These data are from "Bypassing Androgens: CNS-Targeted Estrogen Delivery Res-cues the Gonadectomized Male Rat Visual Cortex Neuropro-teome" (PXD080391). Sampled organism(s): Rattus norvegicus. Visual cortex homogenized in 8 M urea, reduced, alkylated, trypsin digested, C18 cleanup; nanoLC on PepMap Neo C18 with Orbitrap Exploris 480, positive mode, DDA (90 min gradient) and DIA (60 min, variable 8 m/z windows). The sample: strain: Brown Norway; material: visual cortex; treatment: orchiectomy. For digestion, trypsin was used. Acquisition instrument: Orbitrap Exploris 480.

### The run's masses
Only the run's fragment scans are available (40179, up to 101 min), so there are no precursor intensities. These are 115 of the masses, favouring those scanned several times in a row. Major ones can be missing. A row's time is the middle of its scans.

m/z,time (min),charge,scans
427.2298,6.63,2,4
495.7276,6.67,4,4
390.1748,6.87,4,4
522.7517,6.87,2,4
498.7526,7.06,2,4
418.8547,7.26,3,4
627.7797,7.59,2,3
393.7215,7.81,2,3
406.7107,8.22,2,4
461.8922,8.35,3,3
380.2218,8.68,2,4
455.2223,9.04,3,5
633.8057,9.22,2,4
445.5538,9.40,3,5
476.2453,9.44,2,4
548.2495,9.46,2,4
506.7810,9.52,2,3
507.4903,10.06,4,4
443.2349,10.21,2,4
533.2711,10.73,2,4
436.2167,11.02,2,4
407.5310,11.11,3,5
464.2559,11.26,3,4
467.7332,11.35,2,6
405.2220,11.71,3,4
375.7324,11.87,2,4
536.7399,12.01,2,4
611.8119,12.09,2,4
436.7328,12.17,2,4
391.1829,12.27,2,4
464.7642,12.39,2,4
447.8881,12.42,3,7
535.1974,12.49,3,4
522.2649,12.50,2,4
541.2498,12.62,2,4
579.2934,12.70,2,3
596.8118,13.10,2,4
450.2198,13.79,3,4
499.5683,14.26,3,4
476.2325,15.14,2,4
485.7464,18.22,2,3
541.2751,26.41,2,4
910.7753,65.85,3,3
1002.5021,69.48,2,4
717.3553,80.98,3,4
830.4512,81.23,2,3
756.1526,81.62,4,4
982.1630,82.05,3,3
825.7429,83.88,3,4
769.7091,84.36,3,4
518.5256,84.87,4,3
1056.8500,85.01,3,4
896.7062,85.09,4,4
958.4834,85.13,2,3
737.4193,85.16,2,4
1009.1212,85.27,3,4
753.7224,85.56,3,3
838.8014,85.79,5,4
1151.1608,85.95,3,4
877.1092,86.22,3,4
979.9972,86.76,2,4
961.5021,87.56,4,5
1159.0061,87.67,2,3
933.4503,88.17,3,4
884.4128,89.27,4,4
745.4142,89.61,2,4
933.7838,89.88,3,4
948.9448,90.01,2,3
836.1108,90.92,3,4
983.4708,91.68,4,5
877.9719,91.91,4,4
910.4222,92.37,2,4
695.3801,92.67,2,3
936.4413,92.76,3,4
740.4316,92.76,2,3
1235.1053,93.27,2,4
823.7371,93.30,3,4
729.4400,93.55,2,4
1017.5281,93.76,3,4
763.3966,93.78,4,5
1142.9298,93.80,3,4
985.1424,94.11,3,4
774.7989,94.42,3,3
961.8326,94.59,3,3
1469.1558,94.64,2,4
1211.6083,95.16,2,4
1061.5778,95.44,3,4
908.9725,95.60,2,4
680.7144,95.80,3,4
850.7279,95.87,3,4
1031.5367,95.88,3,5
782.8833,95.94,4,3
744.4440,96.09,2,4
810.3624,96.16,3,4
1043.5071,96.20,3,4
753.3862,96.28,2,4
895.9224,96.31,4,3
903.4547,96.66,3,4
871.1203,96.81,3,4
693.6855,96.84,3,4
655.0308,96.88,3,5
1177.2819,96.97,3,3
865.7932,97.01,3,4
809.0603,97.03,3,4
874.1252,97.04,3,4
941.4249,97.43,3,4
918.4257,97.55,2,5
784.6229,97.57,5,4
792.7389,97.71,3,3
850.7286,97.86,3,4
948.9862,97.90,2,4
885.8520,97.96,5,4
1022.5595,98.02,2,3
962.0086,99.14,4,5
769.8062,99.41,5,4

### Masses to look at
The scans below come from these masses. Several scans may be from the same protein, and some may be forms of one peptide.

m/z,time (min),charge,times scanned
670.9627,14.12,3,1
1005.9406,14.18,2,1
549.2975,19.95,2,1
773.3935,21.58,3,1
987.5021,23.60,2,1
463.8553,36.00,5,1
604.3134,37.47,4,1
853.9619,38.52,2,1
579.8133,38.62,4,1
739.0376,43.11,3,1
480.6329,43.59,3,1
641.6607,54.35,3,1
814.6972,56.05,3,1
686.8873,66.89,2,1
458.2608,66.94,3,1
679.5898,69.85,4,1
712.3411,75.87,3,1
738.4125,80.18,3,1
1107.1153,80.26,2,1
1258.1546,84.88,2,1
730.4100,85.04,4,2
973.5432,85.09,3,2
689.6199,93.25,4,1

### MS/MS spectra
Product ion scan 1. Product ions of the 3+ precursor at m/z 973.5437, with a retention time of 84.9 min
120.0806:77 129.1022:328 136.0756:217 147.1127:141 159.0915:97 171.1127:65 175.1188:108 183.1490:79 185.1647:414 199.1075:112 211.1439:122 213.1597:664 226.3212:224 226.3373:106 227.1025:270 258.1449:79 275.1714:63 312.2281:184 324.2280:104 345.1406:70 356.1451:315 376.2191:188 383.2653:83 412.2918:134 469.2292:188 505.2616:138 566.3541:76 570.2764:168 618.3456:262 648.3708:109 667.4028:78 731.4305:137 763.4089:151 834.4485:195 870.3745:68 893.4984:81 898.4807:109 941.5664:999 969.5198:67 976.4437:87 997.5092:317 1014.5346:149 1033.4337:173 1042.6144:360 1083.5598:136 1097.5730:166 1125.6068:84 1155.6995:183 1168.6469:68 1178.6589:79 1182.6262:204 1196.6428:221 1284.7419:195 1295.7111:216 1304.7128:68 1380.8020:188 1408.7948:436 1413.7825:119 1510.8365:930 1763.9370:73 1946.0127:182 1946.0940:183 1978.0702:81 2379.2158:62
Possible peptides:
1. VLVAQHDAYKGLLPEELTPLILETQK, probability 0.99
Protein: Electron transfer flavoprotein subunit alpha, mitochondrial (Etfa, P13803)
Ions assigned: 147.1127 (y1) | 275.1714 (y2) | 376.2191 (y3) | 505.2616 (y4) | 618.3456 (y5) | 731.4305 (y6) | 941.5664 (y8) | 1042.6144 (y9) | 1155.6995 (y10) | 1284.7419 (y11) | 1413.7825 (y12) | 1510.8365 (y13) | 213.1597 (b2) | 312.2281 (b3) | 383.2653 (b4) | 763.4089 (b7) | 834.4485 (b8) | 997.5092 (b9) | 1125.6068 (b10) | 1182.6262 (b11) | 1295.7111 (b12) | 1408.7948 (b13) | 1763.9370 (b16) | 1978.0702 (b18) | 129.1022 (y1-18) | 258.1449 (y2-17) | 185.1647 (a2) | 969.5198 (a9) | 1380.8020 (a13) | 171.1127 (internal-VA) | 183.1490 (internal-LP-28) | 199.1075 (internal-TP) | 211.1439 (internal-LP) | 227.1025 (internal-PE) | 324.2280 (internal-LLP) | 356.1451 (internal-PEE) | 412.2918 (internal-KGLL) | 469.2292 (internal-LPEE) | 566.3541 (internal-PLILE) | 570.2764 (internal-PEELT) | 667.4028 (internal-PLILET) | 136.0756 (immonium Y)

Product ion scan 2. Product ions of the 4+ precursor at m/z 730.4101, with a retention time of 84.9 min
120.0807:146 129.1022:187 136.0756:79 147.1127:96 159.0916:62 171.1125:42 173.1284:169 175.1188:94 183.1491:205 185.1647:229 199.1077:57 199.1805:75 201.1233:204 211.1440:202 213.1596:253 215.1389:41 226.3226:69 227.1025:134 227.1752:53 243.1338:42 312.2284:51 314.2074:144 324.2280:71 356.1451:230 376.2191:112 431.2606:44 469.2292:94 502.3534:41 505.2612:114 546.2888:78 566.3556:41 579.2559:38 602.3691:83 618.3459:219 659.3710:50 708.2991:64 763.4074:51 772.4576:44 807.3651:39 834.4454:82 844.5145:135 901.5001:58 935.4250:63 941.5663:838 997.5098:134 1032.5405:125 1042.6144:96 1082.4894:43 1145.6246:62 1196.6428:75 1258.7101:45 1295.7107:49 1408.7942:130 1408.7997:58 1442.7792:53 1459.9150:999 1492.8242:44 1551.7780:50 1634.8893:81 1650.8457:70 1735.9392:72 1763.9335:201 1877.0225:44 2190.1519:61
Same neutral mass as scan 1, at another charge and at about the same time. The peaks in common include that scan's b13, b16, y1, y3, y4, y5, y8 and y9.
Possible peptides:
1. VLVAQHDAYKGLLPEELTPLILETQK, probability 0.99
Protein: Electron transfer flavoprotein subunit alpha, mitochondrial (Etfa, P13803)
Ions assigned: 147.1127 (y1) | 376.2191 (y3) | 505.2612 (y4) | 618.3459 (y5) | 844.5145 (y7) | 941.5663 (y8) | 1042.6144 (y9) | 213.1596 (b2) | 312.2284 (b3) | 763.4074 (b7) | 834.4454 (b8) | 997.5098 (b9) | 1295.7107 (b12) | 1408.7942 (b13) | 1634.8893 (b15) | 1763.9335 (b16) | 1877.0225 (b17) | 129.1022 (y1-18) | 1492.8242 (y13-18) | 185.1647 (a2) | 1735.9392 (a16) | 324.2280 (internal-LLP) | 356.1451 (internal-PEE) | 469.2292 (internal-LPEE) | 566.3556 (internal-PLILE) | 136.0756 (immonium Y)
Likely co-fragmented peptide: DQGSC[+57.0215]GSC[+57.0215]WAFGAVEAMSDR (3+), giving 175.1188 (y1) | 579.2559 (y5) | 708.2991 (y6) | 807.3651 (y7) | 935.4250 (y9) | 1082.4894 (y10)

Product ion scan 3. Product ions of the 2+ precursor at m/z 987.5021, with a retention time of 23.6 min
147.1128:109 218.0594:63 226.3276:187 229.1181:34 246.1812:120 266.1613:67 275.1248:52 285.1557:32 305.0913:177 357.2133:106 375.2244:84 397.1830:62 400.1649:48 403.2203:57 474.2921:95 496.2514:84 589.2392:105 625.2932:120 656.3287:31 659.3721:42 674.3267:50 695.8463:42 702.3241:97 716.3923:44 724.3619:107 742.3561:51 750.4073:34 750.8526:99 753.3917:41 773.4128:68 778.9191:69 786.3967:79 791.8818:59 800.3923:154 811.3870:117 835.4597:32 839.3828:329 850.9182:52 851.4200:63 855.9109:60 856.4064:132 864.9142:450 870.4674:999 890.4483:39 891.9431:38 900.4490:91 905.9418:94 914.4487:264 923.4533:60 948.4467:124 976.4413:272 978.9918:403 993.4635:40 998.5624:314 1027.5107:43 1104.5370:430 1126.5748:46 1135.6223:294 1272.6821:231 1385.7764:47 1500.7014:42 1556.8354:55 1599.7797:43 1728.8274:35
Possible peptides:
1. C[+57.0215]GSLGNIHHKPGGGQVEVK, probability 0.99
Protein: Microtubule-associated protein tau (Mapt, P19332)
Ions assigned: 147.1128 (y1) | 246.1812 (y2) | 375.2244 (y3) | 474.2921 (y4) | 659.3721 (y6) | 716.3923 (y7) | 773.4128 (y8) | 870.4674 (y9) | 998.5624 (y10) | 1135.6223 (y11) | 1272.6821 (y12) | 1385.7764 (y13) | 750.4073 (y14^2) | 1556.8354 (y15) | 778.9191 (y15^2) | 835.4597 (y16^2) | 218.0594 (b2) | 305.0913 (b3) | 589.2392 (b6) | 702.3241 (b7) | 839.3828 (b8) | 976.4413 (b9) | 1104.5370 (b10) | 1500.7014 (b15) | 750.8526 (b15^2) | 1599.7797 (b16) | 800.3923 (b16^2) | 1728.8274 (b17) | 864.9142 (b17^2) | 914.4487 (b18^2) | 357.2133 (y3-18) | 400.1649 (b4-18) | 791.8818 (b16-17^2) | 855.9109 (b17-18^2) | 856.4064 (b17-17^2) | 905.9418 (b18-17^2) | 674.3267 (a7) | 811.3870 (a8) | 948.4467 (a9) | 978.9918 (p-17^2) | 229.1181 (internal-VE) | 266.1613 (internal-HK) | 275.1248 (internal-HH) | 285.1557 (internal-LGN) | 397.1830 (internal-PGGGQ) | 403.2203 (internal-HHK) | 496.2514 (internal-PGGGQV)

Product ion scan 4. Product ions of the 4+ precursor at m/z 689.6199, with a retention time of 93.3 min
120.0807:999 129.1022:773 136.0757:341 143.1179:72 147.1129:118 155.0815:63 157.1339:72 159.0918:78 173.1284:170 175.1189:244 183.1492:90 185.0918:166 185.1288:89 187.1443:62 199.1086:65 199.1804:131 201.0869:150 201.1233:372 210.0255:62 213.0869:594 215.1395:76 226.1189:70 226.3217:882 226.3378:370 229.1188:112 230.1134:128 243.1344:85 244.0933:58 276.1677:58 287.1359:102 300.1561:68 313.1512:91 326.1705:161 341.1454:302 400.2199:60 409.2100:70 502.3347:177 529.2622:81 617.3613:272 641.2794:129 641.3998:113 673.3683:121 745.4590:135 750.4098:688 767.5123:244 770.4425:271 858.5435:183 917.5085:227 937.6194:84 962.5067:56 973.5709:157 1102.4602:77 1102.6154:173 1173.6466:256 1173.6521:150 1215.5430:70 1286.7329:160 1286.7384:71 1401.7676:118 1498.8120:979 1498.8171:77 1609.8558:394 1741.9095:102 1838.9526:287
Possible peptides:
1. IKSQALEFPDQPDIAEDLKDLITR, probability 0.99
Protein: Calcium/calmodulin-dependent protein kinase kinase 2 (Camkk2, O88831)
Ions assigned: 175.1189 (y1) | 276.1677 (y2) | 502.3347 (y4) | 617.3613 (y5) | 745.4590 (y6) | 858.5435 (y7) | 973.5709 (y8) | 1102.6154 (y9) | 1173.6466 (y10) | 1286.7329 (y11) | 1401.7676 (y12) | 1498.8120 (y13) | 1741.9095 (y15) | 1838.9526 (y16) | 641.3998 (b6) | 770.4425 (b7) | 917.5085 (b8) | 1609.8558 (y14-17) | 157.1339 (internal-AL-28) | 185.0918 (internal-PD-28) | 185.1288 (internal-AL) | 187.1443 (internal-IT-28) | 201.0869 (internal-AE) | 201.1233 (internal-DI-28) | 213.0869 (internal-PD) | 215.1395 (internal-IT) | 226.1189 (internal-QP) | 229.1188 (internal-DI) | 243.1344 (internal-LE) | 244.0933 (internal-DQ) | 287.1359 (internal-SQA) | 300.1561 (internal-DIA) | 326.1705 (internal-PDI) | 341.1454 (internal-PDQ) | 400.2199 (internal-SQAL) | 641.2794 (internal-PDIAED) | 120.0807 (immonium F)

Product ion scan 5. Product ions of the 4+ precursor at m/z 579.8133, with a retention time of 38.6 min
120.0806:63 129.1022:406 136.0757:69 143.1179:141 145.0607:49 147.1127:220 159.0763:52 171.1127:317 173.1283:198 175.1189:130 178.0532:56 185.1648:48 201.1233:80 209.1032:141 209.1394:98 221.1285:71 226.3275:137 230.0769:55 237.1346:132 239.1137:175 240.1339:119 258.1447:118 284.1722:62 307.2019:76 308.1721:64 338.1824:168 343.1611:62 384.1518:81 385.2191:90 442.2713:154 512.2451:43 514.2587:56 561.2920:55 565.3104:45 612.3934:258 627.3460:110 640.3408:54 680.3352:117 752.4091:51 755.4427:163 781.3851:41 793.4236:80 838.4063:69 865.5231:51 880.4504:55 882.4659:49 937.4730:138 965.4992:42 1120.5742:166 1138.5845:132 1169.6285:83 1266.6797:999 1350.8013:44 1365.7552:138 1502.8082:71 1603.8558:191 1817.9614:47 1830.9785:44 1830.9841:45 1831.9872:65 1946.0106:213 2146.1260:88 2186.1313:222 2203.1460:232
Possible peptides:
1. IGSLDNITHVPGGGN[+0.9840]KKIETHK, probability 0.95
Protein: Microtubule-associated protein tau (Mapt, P19332)
Ions assigned: 147.1127 (y1) | 284.1722 (y2) | 385.2191 (y3) | 514.2587 (y4) | 627.3460 (y5) | 755.4427 (y6) | 442.2713 (y7^2) | 1169.6285 (y11) | 1266.6797 (y12) | 1365.7552 (y13) | 1502.8082 (y14) | 1603.8558 (y15) | 1830.9841 (y17) | 1946.0106 (y18) | 2146.1260 (y20) | 2203.1460 (y21) | 171.1127 (b2) | 258.1447 (b3) | 129.1022 (y1-18) | 865.5231 (y7-18) | 793.4236 (y15-18^2) | 2186.1313 (y21-17) | 240.1339 (b3-18) | 143.1179 (a2) | 145.0607 (internal-GS) | 173.1283 (internal-SL-28) | 201.1233 (internal-SL) | 209.1394 (internal-HV-28) | 230.0769 (internal-DN) | 237.1346 (internal-HV) | 239.1137 (internal-TH) | 338.1824 (internal-THV) | 343.1611 (internal-LDN) | 384.1518 (internal-PGGGN[+0.9840]) | 512.2451 (internal-PGGGN[+0.9840]K) | 1831.9872 (y17 iso1)

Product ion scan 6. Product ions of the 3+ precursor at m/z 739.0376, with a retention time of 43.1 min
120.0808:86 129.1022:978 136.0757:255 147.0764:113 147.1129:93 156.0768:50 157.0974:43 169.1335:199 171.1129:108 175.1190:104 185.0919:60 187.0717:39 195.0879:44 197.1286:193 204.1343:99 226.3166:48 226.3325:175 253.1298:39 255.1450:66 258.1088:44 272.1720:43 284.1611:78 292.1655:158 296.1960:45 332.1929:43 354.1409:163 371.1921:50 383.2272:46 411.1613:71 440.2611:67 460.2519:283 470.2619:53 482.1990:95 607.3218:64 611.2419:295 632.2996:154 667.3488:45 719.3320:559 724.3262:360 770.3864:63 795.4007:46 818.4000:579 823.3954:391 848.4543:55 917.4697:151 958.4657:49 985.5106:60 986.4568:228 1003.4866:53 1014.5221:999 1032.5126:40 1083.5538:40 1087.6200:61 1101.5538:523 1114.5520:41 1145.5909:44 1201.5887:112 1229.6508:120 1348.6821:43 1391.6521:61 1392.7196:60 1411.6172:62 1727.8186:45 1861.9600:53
Possible peptides:
1. TDHGAEIVYKSPVVSGDTSPR, probability 0.99
Protein: Microtubule-associated protein tau (Mapt, P19332)
Ions assigned: 175.1190 (y1) | 272.1720 (y2) | 460.2519 (y4) | 632.2996 (y6) | 719.3320 (y7) | 818.4000 (y8) | 917.4697 (y9) | 1014.5221 (y10) | 1101.5538 (y11) | 1229.6508 (y12) | 1392.7196 (y13) | 1861.9600 (y18) | 354.1409 (b3) | 411.1613 (b4) | 482.1990 (b5) | 611.2419 (b6) | 724.3262 (b7) | 823.3954 (b8) | 986.4568 (b9) | 1114.5520 (b10) | 1201.5887 (b11) | 255.1450 (y2-17) | 795.4007 (a8) | 958.4657 (a9) | 157.0974 (internal-SP-28) | 169.1335 (internal-PV-28) | 185.0919 (internal-SP) | 195.0879 (internal-HG) | 197.1286 (internal-PV) | 258.1088 (internal-GAE) | 284.1611 (internal-SPV) | 292.1655 (internal-YK) | 296.1960 (internal-PVV) | 371.1921 (internal-GAEI) | 383.2272 (internal-SPVV) | 136.0757 (immonium Y)

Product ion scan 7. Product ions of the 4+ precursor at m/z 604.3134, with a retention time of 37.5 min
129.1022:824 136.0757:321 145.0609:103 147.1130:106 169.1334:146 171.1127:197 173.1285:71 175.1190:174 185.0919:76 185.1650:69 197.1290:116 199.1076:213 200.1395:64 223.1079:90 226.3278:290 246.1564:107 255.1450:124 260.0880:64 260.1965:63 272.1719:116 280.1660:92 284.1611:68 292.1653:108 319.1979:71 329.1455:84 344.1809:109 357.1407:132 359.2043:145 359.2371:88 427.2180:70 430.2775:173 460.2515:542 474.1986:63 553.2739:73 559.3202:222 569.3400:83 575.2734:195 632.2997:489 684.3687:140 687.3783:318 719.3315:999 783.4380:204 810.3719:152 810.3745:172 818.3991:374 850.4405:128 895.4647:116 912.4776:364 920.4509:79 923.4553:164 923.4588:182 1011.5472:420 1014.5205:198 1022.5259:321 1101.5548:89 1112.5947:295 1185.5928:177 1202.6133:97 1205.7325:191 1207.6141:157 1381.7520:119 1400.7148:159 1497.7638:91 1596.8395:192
Compared with scan 6, the neutral mass is about 199.13 Da heavier. Recurring here: that scan's y1, y2, y4, y6, y7, y8, y10 and y11. Shifted by that mass: scan 6's b3 to 553.2739 (b5 here), b6 to 810.3745 (b8 here), b7 to 923.4588 (b9 here), b8 to 1022.5259 (b10 here), b9 to 1185.5928 (b11 here).
Possible peptides:
1. AKTDHGAEIVYKSPVVSGDTSPR, probability 0.98
Protein: Microtubule-associated protein tau (Mapt, P19332)
Ions assigned: 175.1190 (y1) | 272.1719 (y2) | 359.2043 (y3) | 460.2515 (y4) | 575.2734 (y5) | 632.2997 (y6) | 719.3315 (y7) | 818.3991 (y8) | 1014.5205 (y10) | 1101.5548 (y11) | 200.1395 (b2) | 553.2739 (b5) | 810.3745 (b8) | 923.4588 (b9) | 1022.5259 (b10) | 1185.5928 (b11) | 1400.7148 (b13) | 1497.7638 (b14) | 1596.8395 (b15) | 255.1450 (y2-17) | 284.1611 (b3-17) | 895.4647 (a9) | 1207.6141 (p^2) | 145.0609 (internal-SG) | 169.1334 (internal-PV-28) | 185.0919 (internal-SP) | 197.1290 (internal-PV) | 260.0880 (internal-SGD) | 292.1653 (internal-YK) | 136.0757 (immonium Y)

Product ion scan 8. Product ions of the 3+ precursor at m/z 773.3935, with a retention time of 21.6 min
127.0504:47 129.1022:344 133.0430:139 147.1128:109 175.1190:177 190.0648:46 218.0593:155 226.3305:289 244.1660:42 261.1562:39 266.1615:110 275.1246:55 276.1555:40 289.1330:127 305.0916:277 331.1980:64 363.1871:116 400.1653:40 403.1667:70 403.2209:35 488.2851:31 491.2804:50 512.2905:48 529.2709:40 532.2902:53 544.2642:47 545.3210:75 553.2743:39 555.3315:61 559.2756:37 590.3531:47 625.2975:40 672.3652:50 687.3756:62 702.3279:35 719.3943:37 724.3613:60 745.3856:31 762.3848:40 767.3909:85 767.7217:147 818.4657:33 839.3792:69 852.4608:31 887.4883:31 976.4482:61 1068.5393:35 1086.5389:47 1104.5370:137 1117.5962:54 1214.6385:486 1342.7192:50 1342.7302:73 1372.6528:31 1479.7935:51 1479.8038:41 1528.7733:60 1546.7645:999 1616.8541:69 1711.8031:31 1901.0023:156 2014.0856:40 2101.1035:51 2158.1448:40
Against scan 3, this peptide measures about 344.17 Da heavier. Shared peaks include scan 3's b2, b3, b7, b8, b9, b10 and y1. Moved by the same mass, divided by the ion's charge: scan 3's b18^2 to 1086.5389 (b21^2 here), y2 to 590.3531 (y5 here), y3 to 719.3943 (y6 here), y4 to 818.4657 (y7 here), y8 to 1117.5962 (y11 here).
Possible peptides:
1. C[+57.0215]GSLGNIHHKPGGGQVEVKSEK, probability 0.99
Protein: Microtubule-associated protein tau (Mapt, P19332)
Ions assigned: 147.1128 (y1) | 276.1555 (y2) | 363.1871 (y3) | 491.2804 (y4) | 590.3531 (y5) | 719.3943 (y6) | 818.4657 (y7) | 1117.5962 (y11) | 1214.6385 (y12) | 1342.7302 (y13) | 1479.7935 (y14) | 1616.8541 (y15) | 1901.0023 (y18) | 2014.0856 (y19) | 2101.1035 (y20) | 2158.1448 (y21) | 218.0593 (b2) | 305.0916 (b3) | 702.3279 (b7) | 839.3792 (b8) | 976.4482 (b9) | 1104.5370 (b10) | 1372.6528 (b14) | 1086.5389 (b21^2) | 129.1022 (y1-18) | 400.1653 (b4-18) | 544.2642 (b10-17^2) | 1711.8031 (b17-17) | 133.0430 (a1) | 190.0648 (a2) | 767.3909 (p-18^3) | 767.7217 (p-17^3) | 266.1615 (internal-HK) | 275.1246 (internal-HH) | 403.2209 (internal-HHK)

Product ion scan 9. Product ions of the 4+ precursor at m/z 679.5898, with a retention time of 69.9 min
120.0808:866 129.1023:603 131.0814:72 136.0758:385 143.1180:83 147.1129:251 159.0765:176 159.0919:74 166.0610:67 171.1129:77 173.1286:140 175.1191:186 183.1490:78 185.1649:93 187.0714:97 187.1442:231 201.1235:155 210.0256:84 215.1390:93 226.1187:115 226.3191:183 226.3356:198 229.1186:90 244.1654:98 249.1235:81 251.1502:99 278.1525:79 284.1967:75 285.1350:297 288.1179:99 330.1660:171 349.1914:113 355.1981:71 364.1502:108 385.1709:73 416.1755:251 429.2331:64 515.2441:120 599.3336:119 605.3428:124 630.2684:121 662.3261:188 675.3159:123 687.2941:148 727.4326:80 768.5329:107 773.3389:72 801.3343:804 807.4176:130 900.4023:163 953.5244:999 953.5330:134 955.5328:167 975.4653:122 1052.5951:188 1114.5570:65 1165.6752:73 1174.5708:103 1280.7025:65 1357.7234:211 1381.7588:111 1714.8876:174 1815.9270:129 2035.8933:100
Possible peptides:
1. FHMVDGNVTGEFTDLVPEKHIAMK, probability 0.99
Protein: Activator of 90 kDa heat shock protein ATPase homolog 1 (Ahsa1, M0R811)
Ions assigned: 147.1129 (y1) | 278.1525 (y2) | 349.1914 (y3) | 599.3336 (y5) | 727.4326 (y6) | 953.5244 (y8) | 1052.5951 (y9) | 1165.6752 (y10) | 1280.7025 (y11) | 1381.7588 (y12) | 1714.8876 (y15) | 1815.9270 (y16) | 285.1350 (b2) | 416.1755 (b3) | 515.2441 (b4) | 630.2684 (b5) | 687.2941 (b6) | 801.3343 (b7) | 900.4023 (b8) | 129.1023 (y1-18) | 249.1235 (b4-18^2) | 773.3389 (a7) | 131.0814 (internal-TG-28) | 159.0765 (internal-TG) | 173.1286 (internal-VT-28) | 187.0714 (internal-GE) | 201.1235 (internal-VT) | 229.1186 (internal-DL) | 251.1502 (internal-HI) | 288.1179 (internal-TGE) | 330.1660 (internal-TDL) | 355.1981 (internal-PEK) | 364.1502 (internal-FTD) | 429.2331 (internal-TDLV) | 605.3428 (internal-PEKHI) | 120.0808 (immonium F)

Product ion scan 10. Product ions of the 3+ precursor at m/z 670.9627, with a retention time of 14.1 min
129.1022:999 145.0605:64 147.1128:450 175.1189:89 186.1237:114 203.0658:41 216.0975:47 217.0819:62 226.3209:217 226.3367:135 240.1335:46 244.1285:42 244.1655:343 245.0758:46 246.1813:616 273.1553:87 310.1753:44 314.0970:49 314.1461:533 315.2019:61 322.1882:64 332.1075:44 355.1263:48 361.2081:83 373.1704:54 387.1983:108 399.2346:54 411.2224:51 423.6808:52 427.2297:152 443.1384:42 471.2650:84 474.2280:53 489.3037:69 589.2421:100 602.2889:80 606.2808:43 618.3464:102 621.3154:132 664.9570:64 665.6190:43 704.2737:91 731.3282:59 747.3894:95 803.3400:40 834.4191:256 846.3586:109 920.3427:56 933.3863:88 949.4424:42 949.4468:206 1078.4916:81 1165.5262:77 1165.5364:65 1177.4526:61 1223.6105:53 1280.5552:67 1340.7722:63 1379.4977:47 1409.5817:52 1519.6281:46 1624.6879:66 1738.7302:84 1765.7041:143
Possible peptides:
1. SGKNSQEDSEDSEEKDVK, probability 0.99
Protein: Nuclear ubiquitous casein and cyclin-dependent kinase substrate 1 (Nucks1, Q9EPJ0)
Ions assigned: 147.1128 (y1) | 246.1813 (y2) | 361.2081 (y3) | 489.3037 (y4) | 618.3464 (y5) | 747.3894 (y6) | 834.4191 (y7) | 949.4468 (y8) | 1078.4916 (y9) | 1165.5262 (y10) | 1280.5552 (y11) | 1409.5817 (y12) | 1624.6879 (y14) | 1738.7302 (y15) | 145.0605 (b2) | 273.1553 (b3) | 387.1983 (b4) | 474.2280 (b5) | 602.2889 (b6) | 731.3282 (b7) | 846.3586 (b8) | 423.6808 (b8^2) | 933.3863 (b9) | 1177.4526 (b11) | 1765.7041 (b16) | 129.1022 (y1-18) | 1519.6281 (y13-18) | 664.9570 (p-18^3) | 186.1237 (internal-GK) | 203.0658 (internal-DS) | 216.0975 (internal-SQ) | 217.0819 (internal-SE) | 244.1285 (internal-KD) | 245.0758 (internal-ED) | 314.0970 (internal-EDS-18) | 332.1075 (internal-EDS) | 373.1704 (internal-EKD)

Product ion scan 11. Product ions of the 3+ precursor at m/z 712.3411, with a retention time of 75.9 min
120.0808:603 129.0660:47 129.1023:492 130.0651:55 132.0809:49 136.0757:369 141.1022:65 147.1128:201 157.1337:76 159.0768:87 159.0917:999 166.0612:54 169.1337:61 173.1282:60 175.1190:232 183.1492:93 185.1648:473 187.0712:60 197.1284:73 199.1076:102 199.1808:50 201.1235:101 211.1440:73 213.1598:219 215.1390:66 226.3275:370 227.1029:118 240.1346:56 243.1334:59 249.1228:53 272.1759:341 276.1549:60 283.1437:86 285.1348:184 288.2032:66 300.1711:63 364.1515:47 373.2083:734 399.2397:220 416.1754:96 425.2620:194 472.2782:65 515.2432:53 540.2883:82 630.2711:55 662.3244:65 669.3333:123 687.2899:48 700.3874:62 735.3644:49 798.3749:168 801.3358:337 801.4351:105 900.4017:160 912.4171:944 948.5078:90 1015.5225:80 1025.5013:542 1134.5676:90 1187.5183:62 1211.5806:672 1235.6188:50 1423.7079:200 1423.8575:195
Compared with scan 9, this peptide measures about 580.33 Da lighter. Recurring here: scan 9's b2, b3, b4, b5, b6, b7, b8 and y1. Shifted by that mass: scan 9's y9 to 472.2782 (y4 here), y11 to 700.3874 (y6 here), y12 to 801.4351 (y7 here), y15 to 1134.5676 (y10 here), y16 to 1235.6188 (y11 here).
Possible peptides:
1. FHMVDGNVTGEFTDLVPEK, probability 0.99
Protein: Activator of 90 kDa heat shock protein ATPase homolog 1 (Ahsa1, M0R811)
Ions assigned: 147.1128 (y1) | 276.1549 (y2) | 373.2083 (y3) | 472.2782 (y4) | 700.3874 (y6) | 801.4351 (y7) | 948.5078 (y8) | 1134.5676 (y10) | 1235.6188 (y11) | 285.1348 (b2) | 416.1754 (b3) | 515.2432 (b4) | 630.2711 (b5) | 687.2899 (b6) | 801.3358 (b7) | 900.4017 (b8) | 1187.5183 (b11) | 129.1023 (y1-18) | 249.1228 (b4-18^2) | 364.1515 (internal-FTD) | 120.0808 (immonium F)

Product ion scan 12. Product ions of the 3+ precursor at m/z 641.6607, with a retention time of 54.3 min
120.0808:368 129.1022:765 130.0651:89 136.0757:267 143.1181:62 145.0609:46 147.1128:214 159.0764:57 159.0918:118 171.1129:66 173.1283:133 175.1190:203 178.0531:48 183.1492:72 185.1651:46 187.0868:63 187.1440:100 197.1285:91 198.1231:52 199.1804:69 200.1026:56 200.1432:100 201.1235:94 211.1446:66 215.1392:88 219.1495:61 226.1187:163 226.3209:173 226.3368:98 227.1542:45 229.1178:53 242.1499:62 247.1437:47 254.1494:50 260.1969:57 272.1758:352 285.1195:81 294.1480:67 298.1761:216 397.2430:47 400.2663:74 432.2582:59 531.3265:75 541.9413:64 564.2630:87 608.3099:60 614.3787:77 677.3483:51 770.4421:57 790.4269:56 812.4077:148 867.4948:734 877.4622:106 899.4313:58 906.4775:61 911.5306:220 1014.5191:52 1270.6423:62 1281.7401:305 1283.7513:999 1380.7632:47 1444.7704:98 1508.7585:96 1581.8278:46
Possible peptides:
1. WLPQQNAAHSLLSTNDK, probability 0.99
Protein: Serine/threonine-protein phosphatase 2A 55 kDa regulatory subunit B gamma isoform (Ppp2r2c, P97888)
Ions assigned: 147.1128 (y1) | 564.2630 (y5) | 677.3483 (y6) | 790.4269 (y7) | 877.4622 (y8) | 1014.5191 (y9) | 1270.6423 (y12) | 812.4077 (y15^2) | 541.9413 (y15^3) | 129.1022 (y1-18) | 1508.7585 (y14-18) | 272.1758 (a2) | 159.0918 (immonium W)

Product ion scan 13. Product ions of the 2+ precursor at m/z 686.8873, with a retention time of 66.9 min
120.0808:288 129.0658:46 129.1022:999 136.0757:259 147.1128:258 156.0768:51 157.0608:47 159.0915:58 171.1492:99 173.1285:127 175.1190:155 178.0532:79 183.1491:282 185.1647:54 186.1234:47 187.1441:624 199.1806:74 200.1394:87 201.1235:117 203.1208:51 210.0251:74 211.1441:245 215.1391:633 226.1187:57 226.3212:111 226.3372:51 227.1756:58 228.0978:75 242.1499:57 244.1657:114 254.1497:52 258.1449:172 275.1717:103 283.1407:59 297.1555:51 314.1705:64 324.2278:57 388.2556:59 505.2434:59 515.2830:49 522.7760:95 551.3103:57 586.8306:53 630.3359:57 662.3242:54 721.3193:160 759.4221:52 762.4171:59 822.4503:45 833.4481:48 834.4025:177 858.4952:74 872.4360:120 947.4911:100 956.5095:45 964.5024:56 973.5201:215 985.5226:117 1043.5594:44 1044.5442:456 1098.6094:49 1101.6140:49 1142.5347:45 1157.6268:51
Possible peptides:
1. LSAKDVEELIQK, probability 0.99
Protein: Paralemmin A kinase anchor protein (Pakap, A0A8I6A5A3)
Ions assigned: 147.1128 (y1) | 275.1717 (y2) | 388.2556 (y3) | 759.4221 (y6) | 858.4952 (y7) | 973.5201 (y8) | 1101.6140 (y9) | 551.3103 (y9^2) | 586.8306 (y10^2) | 201.1235 (b2) | 515.2830 (b5) | 872.4360 (b8) | 985.5226 (b9) | 1098.6094 (b10) | 129.1022 (y1-18) | 258.1449 (y2-17) | 254.1497 (b3-18) | 173.1285 (a2) | 244.1657 (a3)

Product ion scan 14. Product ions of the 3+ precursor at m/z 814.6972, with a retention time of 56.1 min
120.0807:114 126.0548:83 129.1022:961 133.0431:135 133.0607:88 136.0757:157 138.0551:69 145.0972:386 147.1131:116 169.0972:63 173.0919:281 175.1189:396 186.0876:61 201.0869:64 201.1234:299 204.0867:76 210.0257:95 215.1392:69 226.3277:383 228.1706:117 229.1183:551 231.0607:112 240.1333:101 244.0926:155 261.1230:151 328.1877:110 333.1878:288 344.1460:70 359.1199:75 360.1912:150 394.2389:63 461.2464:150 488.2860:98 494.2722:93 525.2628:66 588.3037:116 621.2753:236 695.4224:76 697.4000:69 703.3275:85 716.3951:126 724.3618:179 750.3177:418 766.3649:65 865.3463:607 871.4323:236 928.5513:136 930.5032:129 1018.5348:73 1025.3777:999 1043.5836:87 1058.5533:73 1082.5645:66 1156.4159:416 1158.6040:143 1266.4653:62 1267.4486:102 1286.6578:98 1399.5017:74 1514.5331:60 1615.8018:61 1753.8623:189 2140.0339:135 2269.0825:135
Possible peptides:
1. VEVKPYVLDDQMC[+57.0215]DEC[+57.0215]QGTR, probability 0.99
Protein: Cytoplasmic polyadenylation element binding protein 3 (Cpeb3, D4AD99)
Ions assigned: 175.1189 (y1) | 333.1878 (y3) | 461.2464 (y4) | 621.2753 (y5) | 750.3177 (y6) | 865.3463 (y7) | 1025.3777 (y8) | 1156.4159 (y9) | 1399.5017 (y11) | 1514.5331 (y12) | 229.1183 (b2) | 328.1877 (b3) | 716.3951 (b6) | 928.5513 (b8) | 1043.5836 (b9) | 1158.6040 (b10) | 1286.6578 (b11) | 1266.4653 (y10-18) | 1267.4486 (y10-17) | 201.1234 (a2) | 186.0876 (internal-QG) | 228.1706 (internal-VK) | 231.0607 (internal-DD) | 244.0926 (internal-DQ) | 261.1230 (internal-PY) | 344.1460 (internal-LDD) | 359.1199 (internal-DDQ) | 360.1912 (internal-PYV) | 488.2860 (internal-VKPY) | 588.3037 (internal-PYVLD) | 703.3275 (internal-PYVLDD) | 133.0431 (immonium C(cam)) | 136.0757 (immonium Y)

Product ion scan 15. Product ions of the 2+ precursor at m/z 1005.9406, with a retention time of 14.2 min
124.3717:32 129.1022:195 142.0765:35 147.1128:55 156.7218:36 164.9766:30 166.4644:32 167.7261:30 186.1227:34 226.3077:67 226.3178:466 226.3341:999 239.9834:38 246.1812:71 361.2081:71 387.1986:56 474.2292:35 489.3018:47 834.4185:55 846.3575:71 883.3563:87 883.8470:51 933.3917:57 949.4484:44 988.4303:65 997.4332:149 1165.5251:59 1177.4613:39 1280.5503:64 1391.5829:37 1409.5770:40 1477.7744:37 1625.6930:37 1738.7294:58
The same neutral mass as scan 10, at another charge and at about the same time. Recurring here: that scan's y2, y3, y4, y7, y8, y10, y11 and y15.
Possible peptides:
1. SGKNSQEDSEDSEEKDVK, probability 0.99
Protein: Nuclear ubiquitous casein and cyclin-dependent kinase substrate 1 (Nucks1, Q9EPJ0)
Ions assigned: 147.1128 (y1) | 246.1812 (y2) | 361.2081 (y3) | 489.3018 (y4) | 834.4185 (y7) | 949.4484 (y8) | 1165.5251 (y10) | 1280.5503 (y11) | 1738.7294 (y15) | 387.1986 (b4) | 474.2292 (b5) | 846.3575 (b8) | 933.3917 (b9) | 1177.4613 (b11) | 883.3563 (b16^2) | 129.1022 (y1-18) | 1391.5829 (y12-18) | 997.4332 (p-17^2)

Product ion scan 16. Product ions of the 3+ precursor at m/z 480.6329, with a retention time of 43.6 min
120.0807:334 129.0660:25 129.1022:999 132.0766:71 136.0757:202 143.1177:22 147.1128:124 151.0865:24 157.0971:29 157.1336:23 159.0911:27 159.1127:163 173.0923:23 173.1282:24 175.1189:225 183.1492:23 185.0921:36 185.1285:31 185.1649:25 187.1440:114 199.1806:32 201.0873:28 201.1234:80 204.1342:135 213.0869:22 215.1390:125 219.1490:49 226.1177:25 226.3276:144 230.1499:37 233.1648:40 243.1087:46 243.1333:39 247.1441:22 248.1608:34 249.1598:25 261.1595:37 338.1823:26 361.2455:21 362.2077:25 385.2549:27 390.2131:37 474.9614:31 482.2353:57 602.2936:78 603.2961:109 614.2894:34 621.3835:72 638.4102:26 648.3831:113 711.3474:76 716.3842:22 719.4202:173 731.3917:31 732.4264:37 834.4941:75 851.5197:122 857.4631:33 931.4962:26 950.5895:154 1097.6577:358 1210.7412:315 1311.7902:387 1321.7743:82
Possible peptides:
1. KTIFVGGVPRPLR, probability 0.99
Protein: Cytoplasmic polyadenylation element binding protein 3 (Cpeb3, D4AD99)
Ions assigned: 175.1189 (y1) | 385.2549 (y3) | 638.4102 (y5) | 851.5197 (y8) | 950.5895 (y9) | 1097.6577 (y10) | 1210.7412 (y11) | 1311.7902 (y12) | 230.1499 (b2) | 621.3835 (y5-17) | 834.4941 (y8-17) | 474.9614 (p-17^3) | 362.2077 (internal-TIF) | 120.0807 (immonium F)

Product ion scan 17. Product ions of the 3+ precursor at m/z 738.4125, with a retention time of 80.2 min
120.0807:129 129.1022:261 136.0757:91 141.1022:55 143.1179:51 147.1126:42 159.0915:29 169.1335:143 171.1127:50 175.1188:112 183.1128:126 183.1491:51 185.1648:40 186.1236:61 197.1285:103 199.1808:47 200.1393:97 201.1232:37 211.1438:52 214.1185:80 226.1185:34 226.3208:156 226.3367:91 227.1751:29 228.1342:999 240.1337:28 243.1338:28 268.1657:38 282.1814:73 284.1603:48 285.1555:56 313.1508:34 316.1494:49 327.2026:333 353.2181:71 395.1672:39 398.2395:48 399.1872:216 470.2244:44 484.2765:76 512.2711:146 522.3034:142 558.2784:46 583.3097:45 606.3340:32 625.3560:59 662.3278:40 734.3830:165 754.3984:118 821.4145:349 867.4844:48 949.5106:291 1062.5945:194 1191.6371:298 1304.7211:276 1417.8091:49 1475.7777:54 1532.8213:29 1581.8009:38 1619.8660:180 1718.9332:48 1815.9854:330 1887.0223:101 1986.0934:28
Possible peptides:
1. LNVAPVSDIIEIKSPDTFVR, probability 0.99
Protein: Electron transfer flavoprotein subunit alpha, mitochondrial (Etfa, P13803)
Ions assigned: 175.1188 (y1) | 522.3034 (y4) | 734.3830 (y6) | 821.4145 (y7) | 949.5106 (y8) | 1062.5945 (y9) | 1191.6371 (y10) | 1304.7211 (y11) | 1417.8091 (y12) | 1532.8213 (y13) | 1619.8660 (y14) | 1718.9332 (y15) | 1815.9854 (y16) | 1887.0223 (y17) | 1986.0934 (y18) | 228.1342 (b2) | 327.2026 (b3) | 398.2395 (b4) | 200.1393 (a2) | 143.1179 (internal-VA-28) | 169.1335 (internal-PV-28) | 171.1127 (internal-VA) | 186.1236 (internal-NV-28) | 197.1285 (internal-PV) | 199.1808 (internal-II-28) | 214.1185 (internal-NV) | 227.1751 (internal-II) | 243.1338 (internal-IE) | 268.1657 (internal-VAP) | 284.1603 (internal-PVS) | 285.1555 (internal-NVA) | 316.1494 (internal-SDI) | 399.1872 (internal-PVSD) | 512.2711 (internal-PVSDI) | 625.3560 (internal-PVSDII) | 120.0807 (immonium F)

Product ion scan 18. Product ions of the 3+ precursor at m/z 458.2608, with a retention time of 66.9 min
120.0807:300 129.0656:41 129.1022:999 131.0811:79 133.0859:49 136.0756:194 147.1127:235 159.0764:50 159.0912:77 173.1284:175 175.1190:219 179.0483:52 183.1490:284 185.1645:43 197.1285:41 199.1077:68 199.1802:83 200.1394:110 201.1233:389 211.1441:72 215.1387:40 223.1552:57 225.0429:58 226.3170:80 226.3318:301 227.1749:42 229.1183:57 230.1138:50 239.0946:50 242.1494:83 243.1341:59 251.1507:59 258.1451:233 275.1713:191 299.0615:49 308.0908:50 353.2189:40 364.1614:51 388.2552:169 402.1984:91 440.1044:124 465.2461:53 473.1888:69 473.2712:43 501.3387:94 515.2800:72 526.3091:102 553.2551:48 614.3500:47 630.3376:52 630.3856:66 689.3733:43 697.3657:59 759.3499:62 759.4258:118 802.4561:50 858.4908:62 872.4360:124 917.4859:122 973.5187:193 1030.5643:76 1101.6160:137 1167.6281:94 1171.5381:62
Same neutral mass as scan 13, in a different charge state and at about the same time. Recurring here: that scan's b8, y1, y2, y3, y6, y7, y8 and y9.
Possible peptides:
1. LSAKDVEELIQK, probability 0.99
Protein: Paralemmin A kinase anchor protein (Pakap, A0A8I6A5A3)
Ions assigned: 147.1127 (y1) | 275.1713 (y2) | 388.2552 (y3) | 501.3387 (y4) | 630.3856 (y5) | 759.4258 (y6) | 858.4908 (y7) | 973.5187 (y8) | 1101.6160 (y9) | 201.1233 (b2) | 515.2800 (b5) | 258.1451 (b5^2) | 614.3500 (b6) | 872.4360 (b8) | 129.1022 (y1-18) | 173.1284 (a2) | 402.1984 (internal-SAKD) | 473.1888 (internal-DVEE)

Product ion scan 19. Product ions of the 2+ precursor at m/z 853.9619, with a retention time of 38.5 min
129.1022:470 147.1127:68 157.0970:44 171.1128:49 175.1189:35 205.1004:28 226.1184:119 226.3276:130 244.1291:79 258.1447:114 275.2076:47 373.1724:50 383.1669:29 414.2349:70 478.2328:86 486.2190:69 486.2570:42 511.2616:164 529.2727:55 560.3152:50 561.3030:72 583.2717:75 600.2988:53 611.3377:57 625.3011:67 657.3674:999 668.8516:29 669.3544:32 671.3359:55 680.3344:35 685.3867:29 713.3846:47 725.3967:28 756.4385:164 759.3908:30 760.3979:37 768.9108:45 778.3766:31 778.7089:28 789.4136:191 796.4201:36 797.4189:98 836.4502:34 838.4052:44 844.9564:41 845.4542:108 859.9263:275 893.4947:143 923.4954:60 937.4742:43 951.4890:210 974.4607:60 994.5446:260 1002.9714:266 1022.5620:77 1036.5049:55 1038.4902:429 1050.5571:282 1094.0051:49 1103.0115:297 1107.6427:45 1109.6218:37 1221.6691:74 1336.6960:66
Relative to scan 5, the neutral mass is about 609.31 Da lighter. Shared peaks include scan 5's b2, b3 and y1. Shifted by that mass: that scan's y11 to 560.3152 (y6 here), y12 to 657.3674 (y7 here), y13 to 756.4385 (y8 here), y14 to 893.4947 (y9 here), y15 to 994.5446 (y10 here).
Possible peptides:
1. IGSLDNITHVPGGGNKK, probability 0.99
Protein: Microtubule-associated protein tau (Mapt, P19332)
Ions assigned: 147.1127 (y1) | 275.2076 (y2) | 560.3152 (y6) | 657.3674 (y7) | 756.4385 (y8) | 893.4947 (y9) | 994.5446 (y10) | 1221.6691 (y12) | 611.3377 (y12^2) | 1336.6960 (y13) | 668.8516 (y13^2) | 725.3967 (y14^2) | 768.9108 (y15^2) | 797.4189 (y16^2) | 171.1128 (b2) | 258.1447 (b3) | 486.2570 (b5) | 600.2988 (b6) | 713.3846 (b7) | 951.4890 (b9) | 1050.5571 (b10) | 129.1022 (y1-18) | 760.3979 (y15-17^2) | 583.2717 (b6-17) | 796.4201 (b8-18) | 685.3867 (a7) | 923.4954 (a9) | 1022.5620 (a10) | 844.9564 (p-18^2) | 845.4542 (p-17^2) | 373.1724 (internal-GSLD) | 383.1669 (internal-PGGGN) | 511.2616 (internal-PGGGNK) | 669.3544 (y13^2 iso1)

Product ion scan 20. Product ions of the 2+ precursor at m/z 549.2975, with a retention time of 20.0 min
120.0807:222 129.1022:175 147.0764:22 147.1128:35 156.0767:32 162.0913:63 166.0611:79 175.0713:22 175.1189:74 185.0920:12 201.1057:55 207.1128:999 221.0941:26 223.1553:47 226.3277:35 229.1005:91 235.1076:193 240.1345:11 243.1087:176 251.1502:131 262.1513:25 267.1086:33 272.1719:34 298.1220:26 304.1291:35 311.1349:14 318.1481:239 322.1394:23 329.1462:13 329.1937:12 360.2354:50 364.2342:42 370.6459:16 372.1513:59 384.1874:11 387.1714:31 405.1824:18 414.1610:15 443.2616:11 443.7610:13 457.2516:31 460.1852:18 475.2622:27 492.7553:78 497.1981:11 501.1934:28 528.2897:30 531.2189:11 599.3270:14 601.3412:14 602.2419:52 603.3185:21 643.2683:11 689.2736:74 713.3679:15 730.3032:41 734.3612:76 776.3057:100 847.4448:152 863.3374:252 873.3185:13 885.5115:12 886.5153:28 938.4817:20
Possible peptides:
1. IHLMQN[+0.9840]GKR, probability 0.95
Protein: Synaptotagmin-1 (Syt1, P21707) (or a close relative)
Ions assigned: 175.1189 (y1) | 360.2354 (y3) | 475.2622 (y4) | 603.3185 (y5) | 734.3612 (y6) | 847.4448 (y7) | 492.7553 (y8^2) | 251.1502 (b2) | 364.2342 (b3) | 457.2516 (y4-18) | 223.1553 (a2)

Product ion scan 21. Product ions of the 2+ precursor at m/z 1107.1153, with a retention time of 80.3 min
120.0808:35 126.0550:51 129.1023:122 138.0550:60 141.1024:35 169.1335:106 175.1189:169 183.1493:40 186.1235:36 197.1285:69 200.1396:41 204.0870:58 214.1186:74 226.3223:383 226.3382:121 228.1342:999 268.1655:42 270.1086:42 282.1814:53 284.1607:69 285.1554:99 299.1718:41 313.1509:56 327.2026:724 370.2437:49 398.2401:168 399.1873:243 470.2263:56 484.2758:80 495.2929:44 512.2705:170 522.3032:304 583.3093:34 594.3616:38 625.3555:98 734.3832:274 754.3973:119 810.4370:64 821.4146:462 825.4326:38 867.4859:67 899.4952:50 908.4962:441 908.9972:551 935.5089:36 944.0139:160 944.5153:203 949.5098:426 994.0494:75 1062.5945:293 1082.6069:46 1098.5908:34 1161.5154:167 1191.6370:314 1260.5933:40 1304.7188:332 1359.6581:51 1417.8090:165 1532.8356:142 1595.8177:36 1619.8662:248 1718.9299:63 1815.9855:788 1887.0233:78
Same neutral mass as scan 17, in a different charge state and at about the same time. Shared peaks include scan 17's y10, y11, y12, y13, y14, y15, y16 and y17.
Possible peptides:
1. LNVAPVSDIIEIKSPDTFVR, probability 0.99
Protein: Electron transfer flavoprotein subunit alpha, mitochondrial (Etfa, P13803)
Ions assigned: 175.1189 (y1) | 522.3032 (y4) | 734.3832 (y6) | 821.4146 (y7) | 949.5098 (y8) | 1062.5945 (y9) | 1191.6370 (y10) | 1304.7188 (y11) | 1417.8090 (y12) | 1532.8356 (y13) | 1619.8662 (y14) | 810.4370 (y14^2) | 1718.9299 (y15) | 1815.9855 (y16) | 908.4962 (y16^2) | 1887.0233 (y17) | 944.0139 (y17^2) | 228.1342 (b2) | 327.2026 (b3) | 398.2401 (b4) | 495.2929 (b5) | 594.3616 (b6) | 899.4952 (y16-18^2) | 935.5089 (y17-17^2) | 200.1396 (a2) | 370.2437 (a4) | 1098.5908 (p-17^2) | 169.1335 (internal-PV-28) | 186.1235 (internal-NV-28) | 197.1285 (internal-PV) | 214.1186 (internal-NV) | 268.1655 (internal-VAP) | 284.1607 (internal-PVS) | 285.1554 (internal-NVA) | 399.1873 (internal-PVSD) | 512.2705 (internal-PVSDI) | 625.3555 (internal-PVSDII) | 120.0808 (immonium F) | 908.9972 (y16^2 iso1) | 944.5153 (y17^2 iso1)

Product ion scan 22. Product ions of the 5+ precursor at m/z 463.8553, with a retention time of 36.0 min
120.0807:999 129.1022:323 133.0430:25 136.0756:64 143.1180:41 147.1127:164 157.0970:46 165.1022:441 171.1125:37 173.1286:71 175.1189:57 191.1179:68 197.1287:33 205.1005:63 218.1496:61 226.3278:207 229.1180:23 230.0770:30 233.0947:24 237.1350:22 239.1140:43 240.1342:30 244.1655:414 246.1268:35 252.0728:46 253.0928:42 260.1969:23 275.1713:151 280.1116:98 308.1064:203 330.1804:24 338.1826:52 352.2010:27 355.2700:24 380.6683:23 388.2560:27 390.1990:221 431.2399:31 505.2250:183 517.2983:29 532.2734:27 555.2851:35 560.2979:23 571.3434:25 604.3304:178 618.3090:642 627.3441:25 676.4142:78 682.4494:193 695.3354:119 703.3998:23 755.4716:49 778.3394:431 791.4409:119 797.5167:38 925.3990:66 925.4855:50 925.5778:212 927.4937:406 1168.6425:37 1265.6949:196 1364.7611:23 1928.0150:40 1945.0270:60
Against scan 5, this peptide measures about 0.98 Da lighter. Shared peaks include that scan's b2, y1 and y5. Shifted by that mass: that scan's y11 to 1168.6425, y12 to 1265.6949, y13 to 1364.7611, y18 to 1945.0270.
Possible peptides:
1. IGSLDNITHVPGGGNKKIETHK, probability 0.90
Protein: Microtubule-associated protein tau (Mapt, P19332)
Ions assigned: 147.1127 (y1) | 627.3441 (y5) | 352.2010 (y9^3) | 1168.6425 (y11) | 1265.6949 (y12) | 1364.7611 (y13) | 1945.0270 (y18) | 171.1125 (b2) | 129.1022 (y1-18) | 240.1342 (b3-18) | 143.1180 (a2)
Likely co-fragmented peptide: KLIVLDPK (2+), giving 244.1655 (y2) | 355.2700 (b3) | 571.3434 (y5) | 682.4494 (b6) | 797.5167 (y7)

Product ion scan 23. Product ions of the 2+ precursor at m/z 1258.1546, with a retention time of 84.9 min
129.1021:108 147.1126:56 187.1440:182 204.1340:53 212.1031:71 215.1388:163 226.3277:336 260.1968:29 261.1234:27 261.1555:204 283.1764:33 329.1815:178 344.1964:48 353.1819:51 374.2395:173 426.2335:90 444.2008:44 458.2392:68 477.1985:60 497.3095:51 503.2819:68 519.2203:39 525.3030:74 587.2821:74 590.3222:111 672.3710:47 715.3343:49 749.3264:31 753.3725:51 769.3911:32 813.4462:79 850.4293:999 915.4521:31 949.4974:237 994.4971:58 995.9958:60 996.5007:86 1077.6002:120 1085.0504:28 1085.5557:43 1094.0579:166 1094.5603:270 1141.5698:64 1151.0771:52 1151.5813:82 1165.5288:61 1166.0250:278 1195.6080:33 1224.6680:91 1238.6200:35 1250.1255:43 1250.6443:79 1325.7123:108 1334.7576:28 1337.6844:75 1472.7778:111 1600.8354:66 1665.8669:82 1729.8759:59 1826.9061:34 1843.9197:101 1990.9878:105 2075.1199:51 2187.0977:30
Possible peptides:
1. TLNPVFNEQFTFKVPYSELGGK, probability 0.90
Protein: Synaptotagmin-1 (Syt1, P21707)
Ions assigned: 147.1126 (y1) | 204.1340 (y2) | 261.1555 (y3) | 374.2395 (y4) | 503.2819 (y5) | 753.3725 (y7) | 850.4293 (y8) | 949.4974 (y9) | 1077.6002 (y10) | 1224.6680 (y11) | 1325.7123 (y12) | 1472.7778 (y13) | 1600.8354 (y14) | 1729.8759 (y15) | 1843.9197 (y16) | 1990.9878 (y17) | 995.9958 (y17^2) | 2187.0977 (y19) | 1094.0579 (y19^2) | 1151.0771 (y20^2) | 215.1388 (b2) | 329.1815 (b3) | 426.2335 (b4) | 525.3030 (b5) | 672.3710 (b6) | 915.4521 (b8) | 1665.8669 (b14) | 129.1021 (y1-18) | 1826.9061 (y16-17) | 1085.0504 (y19-18^2) | 769.3911 (b7-17) | 187.1440 (a2) | 497.3095 (a5) | 212.1031 (internal-NP) | 261.1234 (internal-PY) | 344.1964 (internal-PVF) | 458.2392 (internal-NPVF) | 477.1985 (internal-PYSE) | 519.2203 (internal-FNEQ) | 587.2821 (internal-PVFNE) | 996.5007 (y17^2 iso1) | 1085.5557 (y19-18^2 iso1) | 1094.5603 (y19^2 iso1) | 1151.5813 (y20^2 iso1)

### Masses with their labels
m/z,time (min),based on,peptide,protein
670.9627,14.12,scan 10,SGKNSQEDSEDSEEKDVK,Nucks1
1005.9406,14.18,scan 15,SGKNSQEDSEDSEEKDVK,Nucks1
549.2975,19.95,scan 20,IHLMQN[+0.9840]GKR,Syt1 (or a close relative)
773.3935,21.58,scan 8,C[+57.0215]GSLGNIHHKPGGGQVEVKSEK,Mapt
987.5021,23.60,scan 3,C[+57.0215]GSLGNIHHKPGGGQVEVK,Mapt
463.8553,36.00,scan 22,IGSLDNITHVPGGGNKKIETHK,Mapt
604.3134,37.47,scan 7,AKTDHGAEIVYKSPVVSGDTSPR,Mapt
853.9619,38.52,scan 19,IGSLDNITHVPGGGNKK,Mapt
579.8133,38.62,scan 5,IGSLDNITHVPGGGN[+0.9840]KKIETHK,Mapt
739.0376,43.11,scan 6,TDHGAEIVYKSPVVSGDTSPR,Mapt
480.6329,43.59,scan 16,KTIFVGGVPRPLR,Cpeb3
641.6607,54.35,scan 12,WLPQQNAAHSLLSTNDK,Ppp2r2c
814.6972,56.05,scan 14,VEVKPYVLDDQMC[+57.0215]DEC[+57.0215]QGTR,Cpeb3
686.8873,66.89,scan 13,LSAKDVEELIQK,Pakap
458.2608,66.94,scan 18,LSAKDVEELIQK,Pakap
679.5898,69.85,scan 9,FHMVDGNVTGEFTDLVPEKHIAMK,Ahsa1
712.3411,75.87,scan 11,FHMVDGNVTGEFTDLVPEK,Ahsa1
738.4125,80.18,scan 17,LNVAPVSDIIEIKSPDTFVR,Etfa
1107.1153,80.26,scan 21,LNVAPVSDIIEIKSPDTFVR,Etfa
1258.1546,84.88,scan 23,TLNPVFNEQFTFKVPYSELGGK,Syt1
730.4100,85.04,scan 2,VLVAQHDAYKGLLPEELTPLILETQK,Etfa
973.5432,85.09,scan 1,VLVAQHDAYKGLLPEELTPLILETQK,Etfa
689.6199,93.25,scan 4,IKSQALEFPDQPDIAEDLKDLITR,Camkk2

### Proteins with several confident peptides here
- Scans 1, 2, 17 and 21: 2 peptides of Electron transfer flavoprotein subunit alpha, mitochondrial (Etfa, P13803). These scans cover residues 76-101 and 127-146 of its 333 residues.
- Scans 3, 5, 6, 7, 8, 19 and 22: 6 peptides of Microtubule-associated protein tau (Mapt, P19332). These scans cover residues 633-654, 665-686 and 695-717 of its 752 residues.
- Scans 9 and 11: 2 peptides of Activator of 90 kDa heat shock protein ATPase homolog 1 (Ahsa1, M0R811). These scans cover residues 250-273 of its 338 residues.
- Scans 14 and 16: 2 peptides of Cytoplasmic polyadenylation element binding protein 3 (Cpeb3, D4AD99). These scans cover residues 630-642 and 705-724 of its 779 residues.
- Scans 20 and 23: 2 peptides of Synaptotagmin-1 (Syt1, P21707). These scans cover residues 201-222 and 314-322 of its 421 residues. 1 of the peptides could also come from a close relative.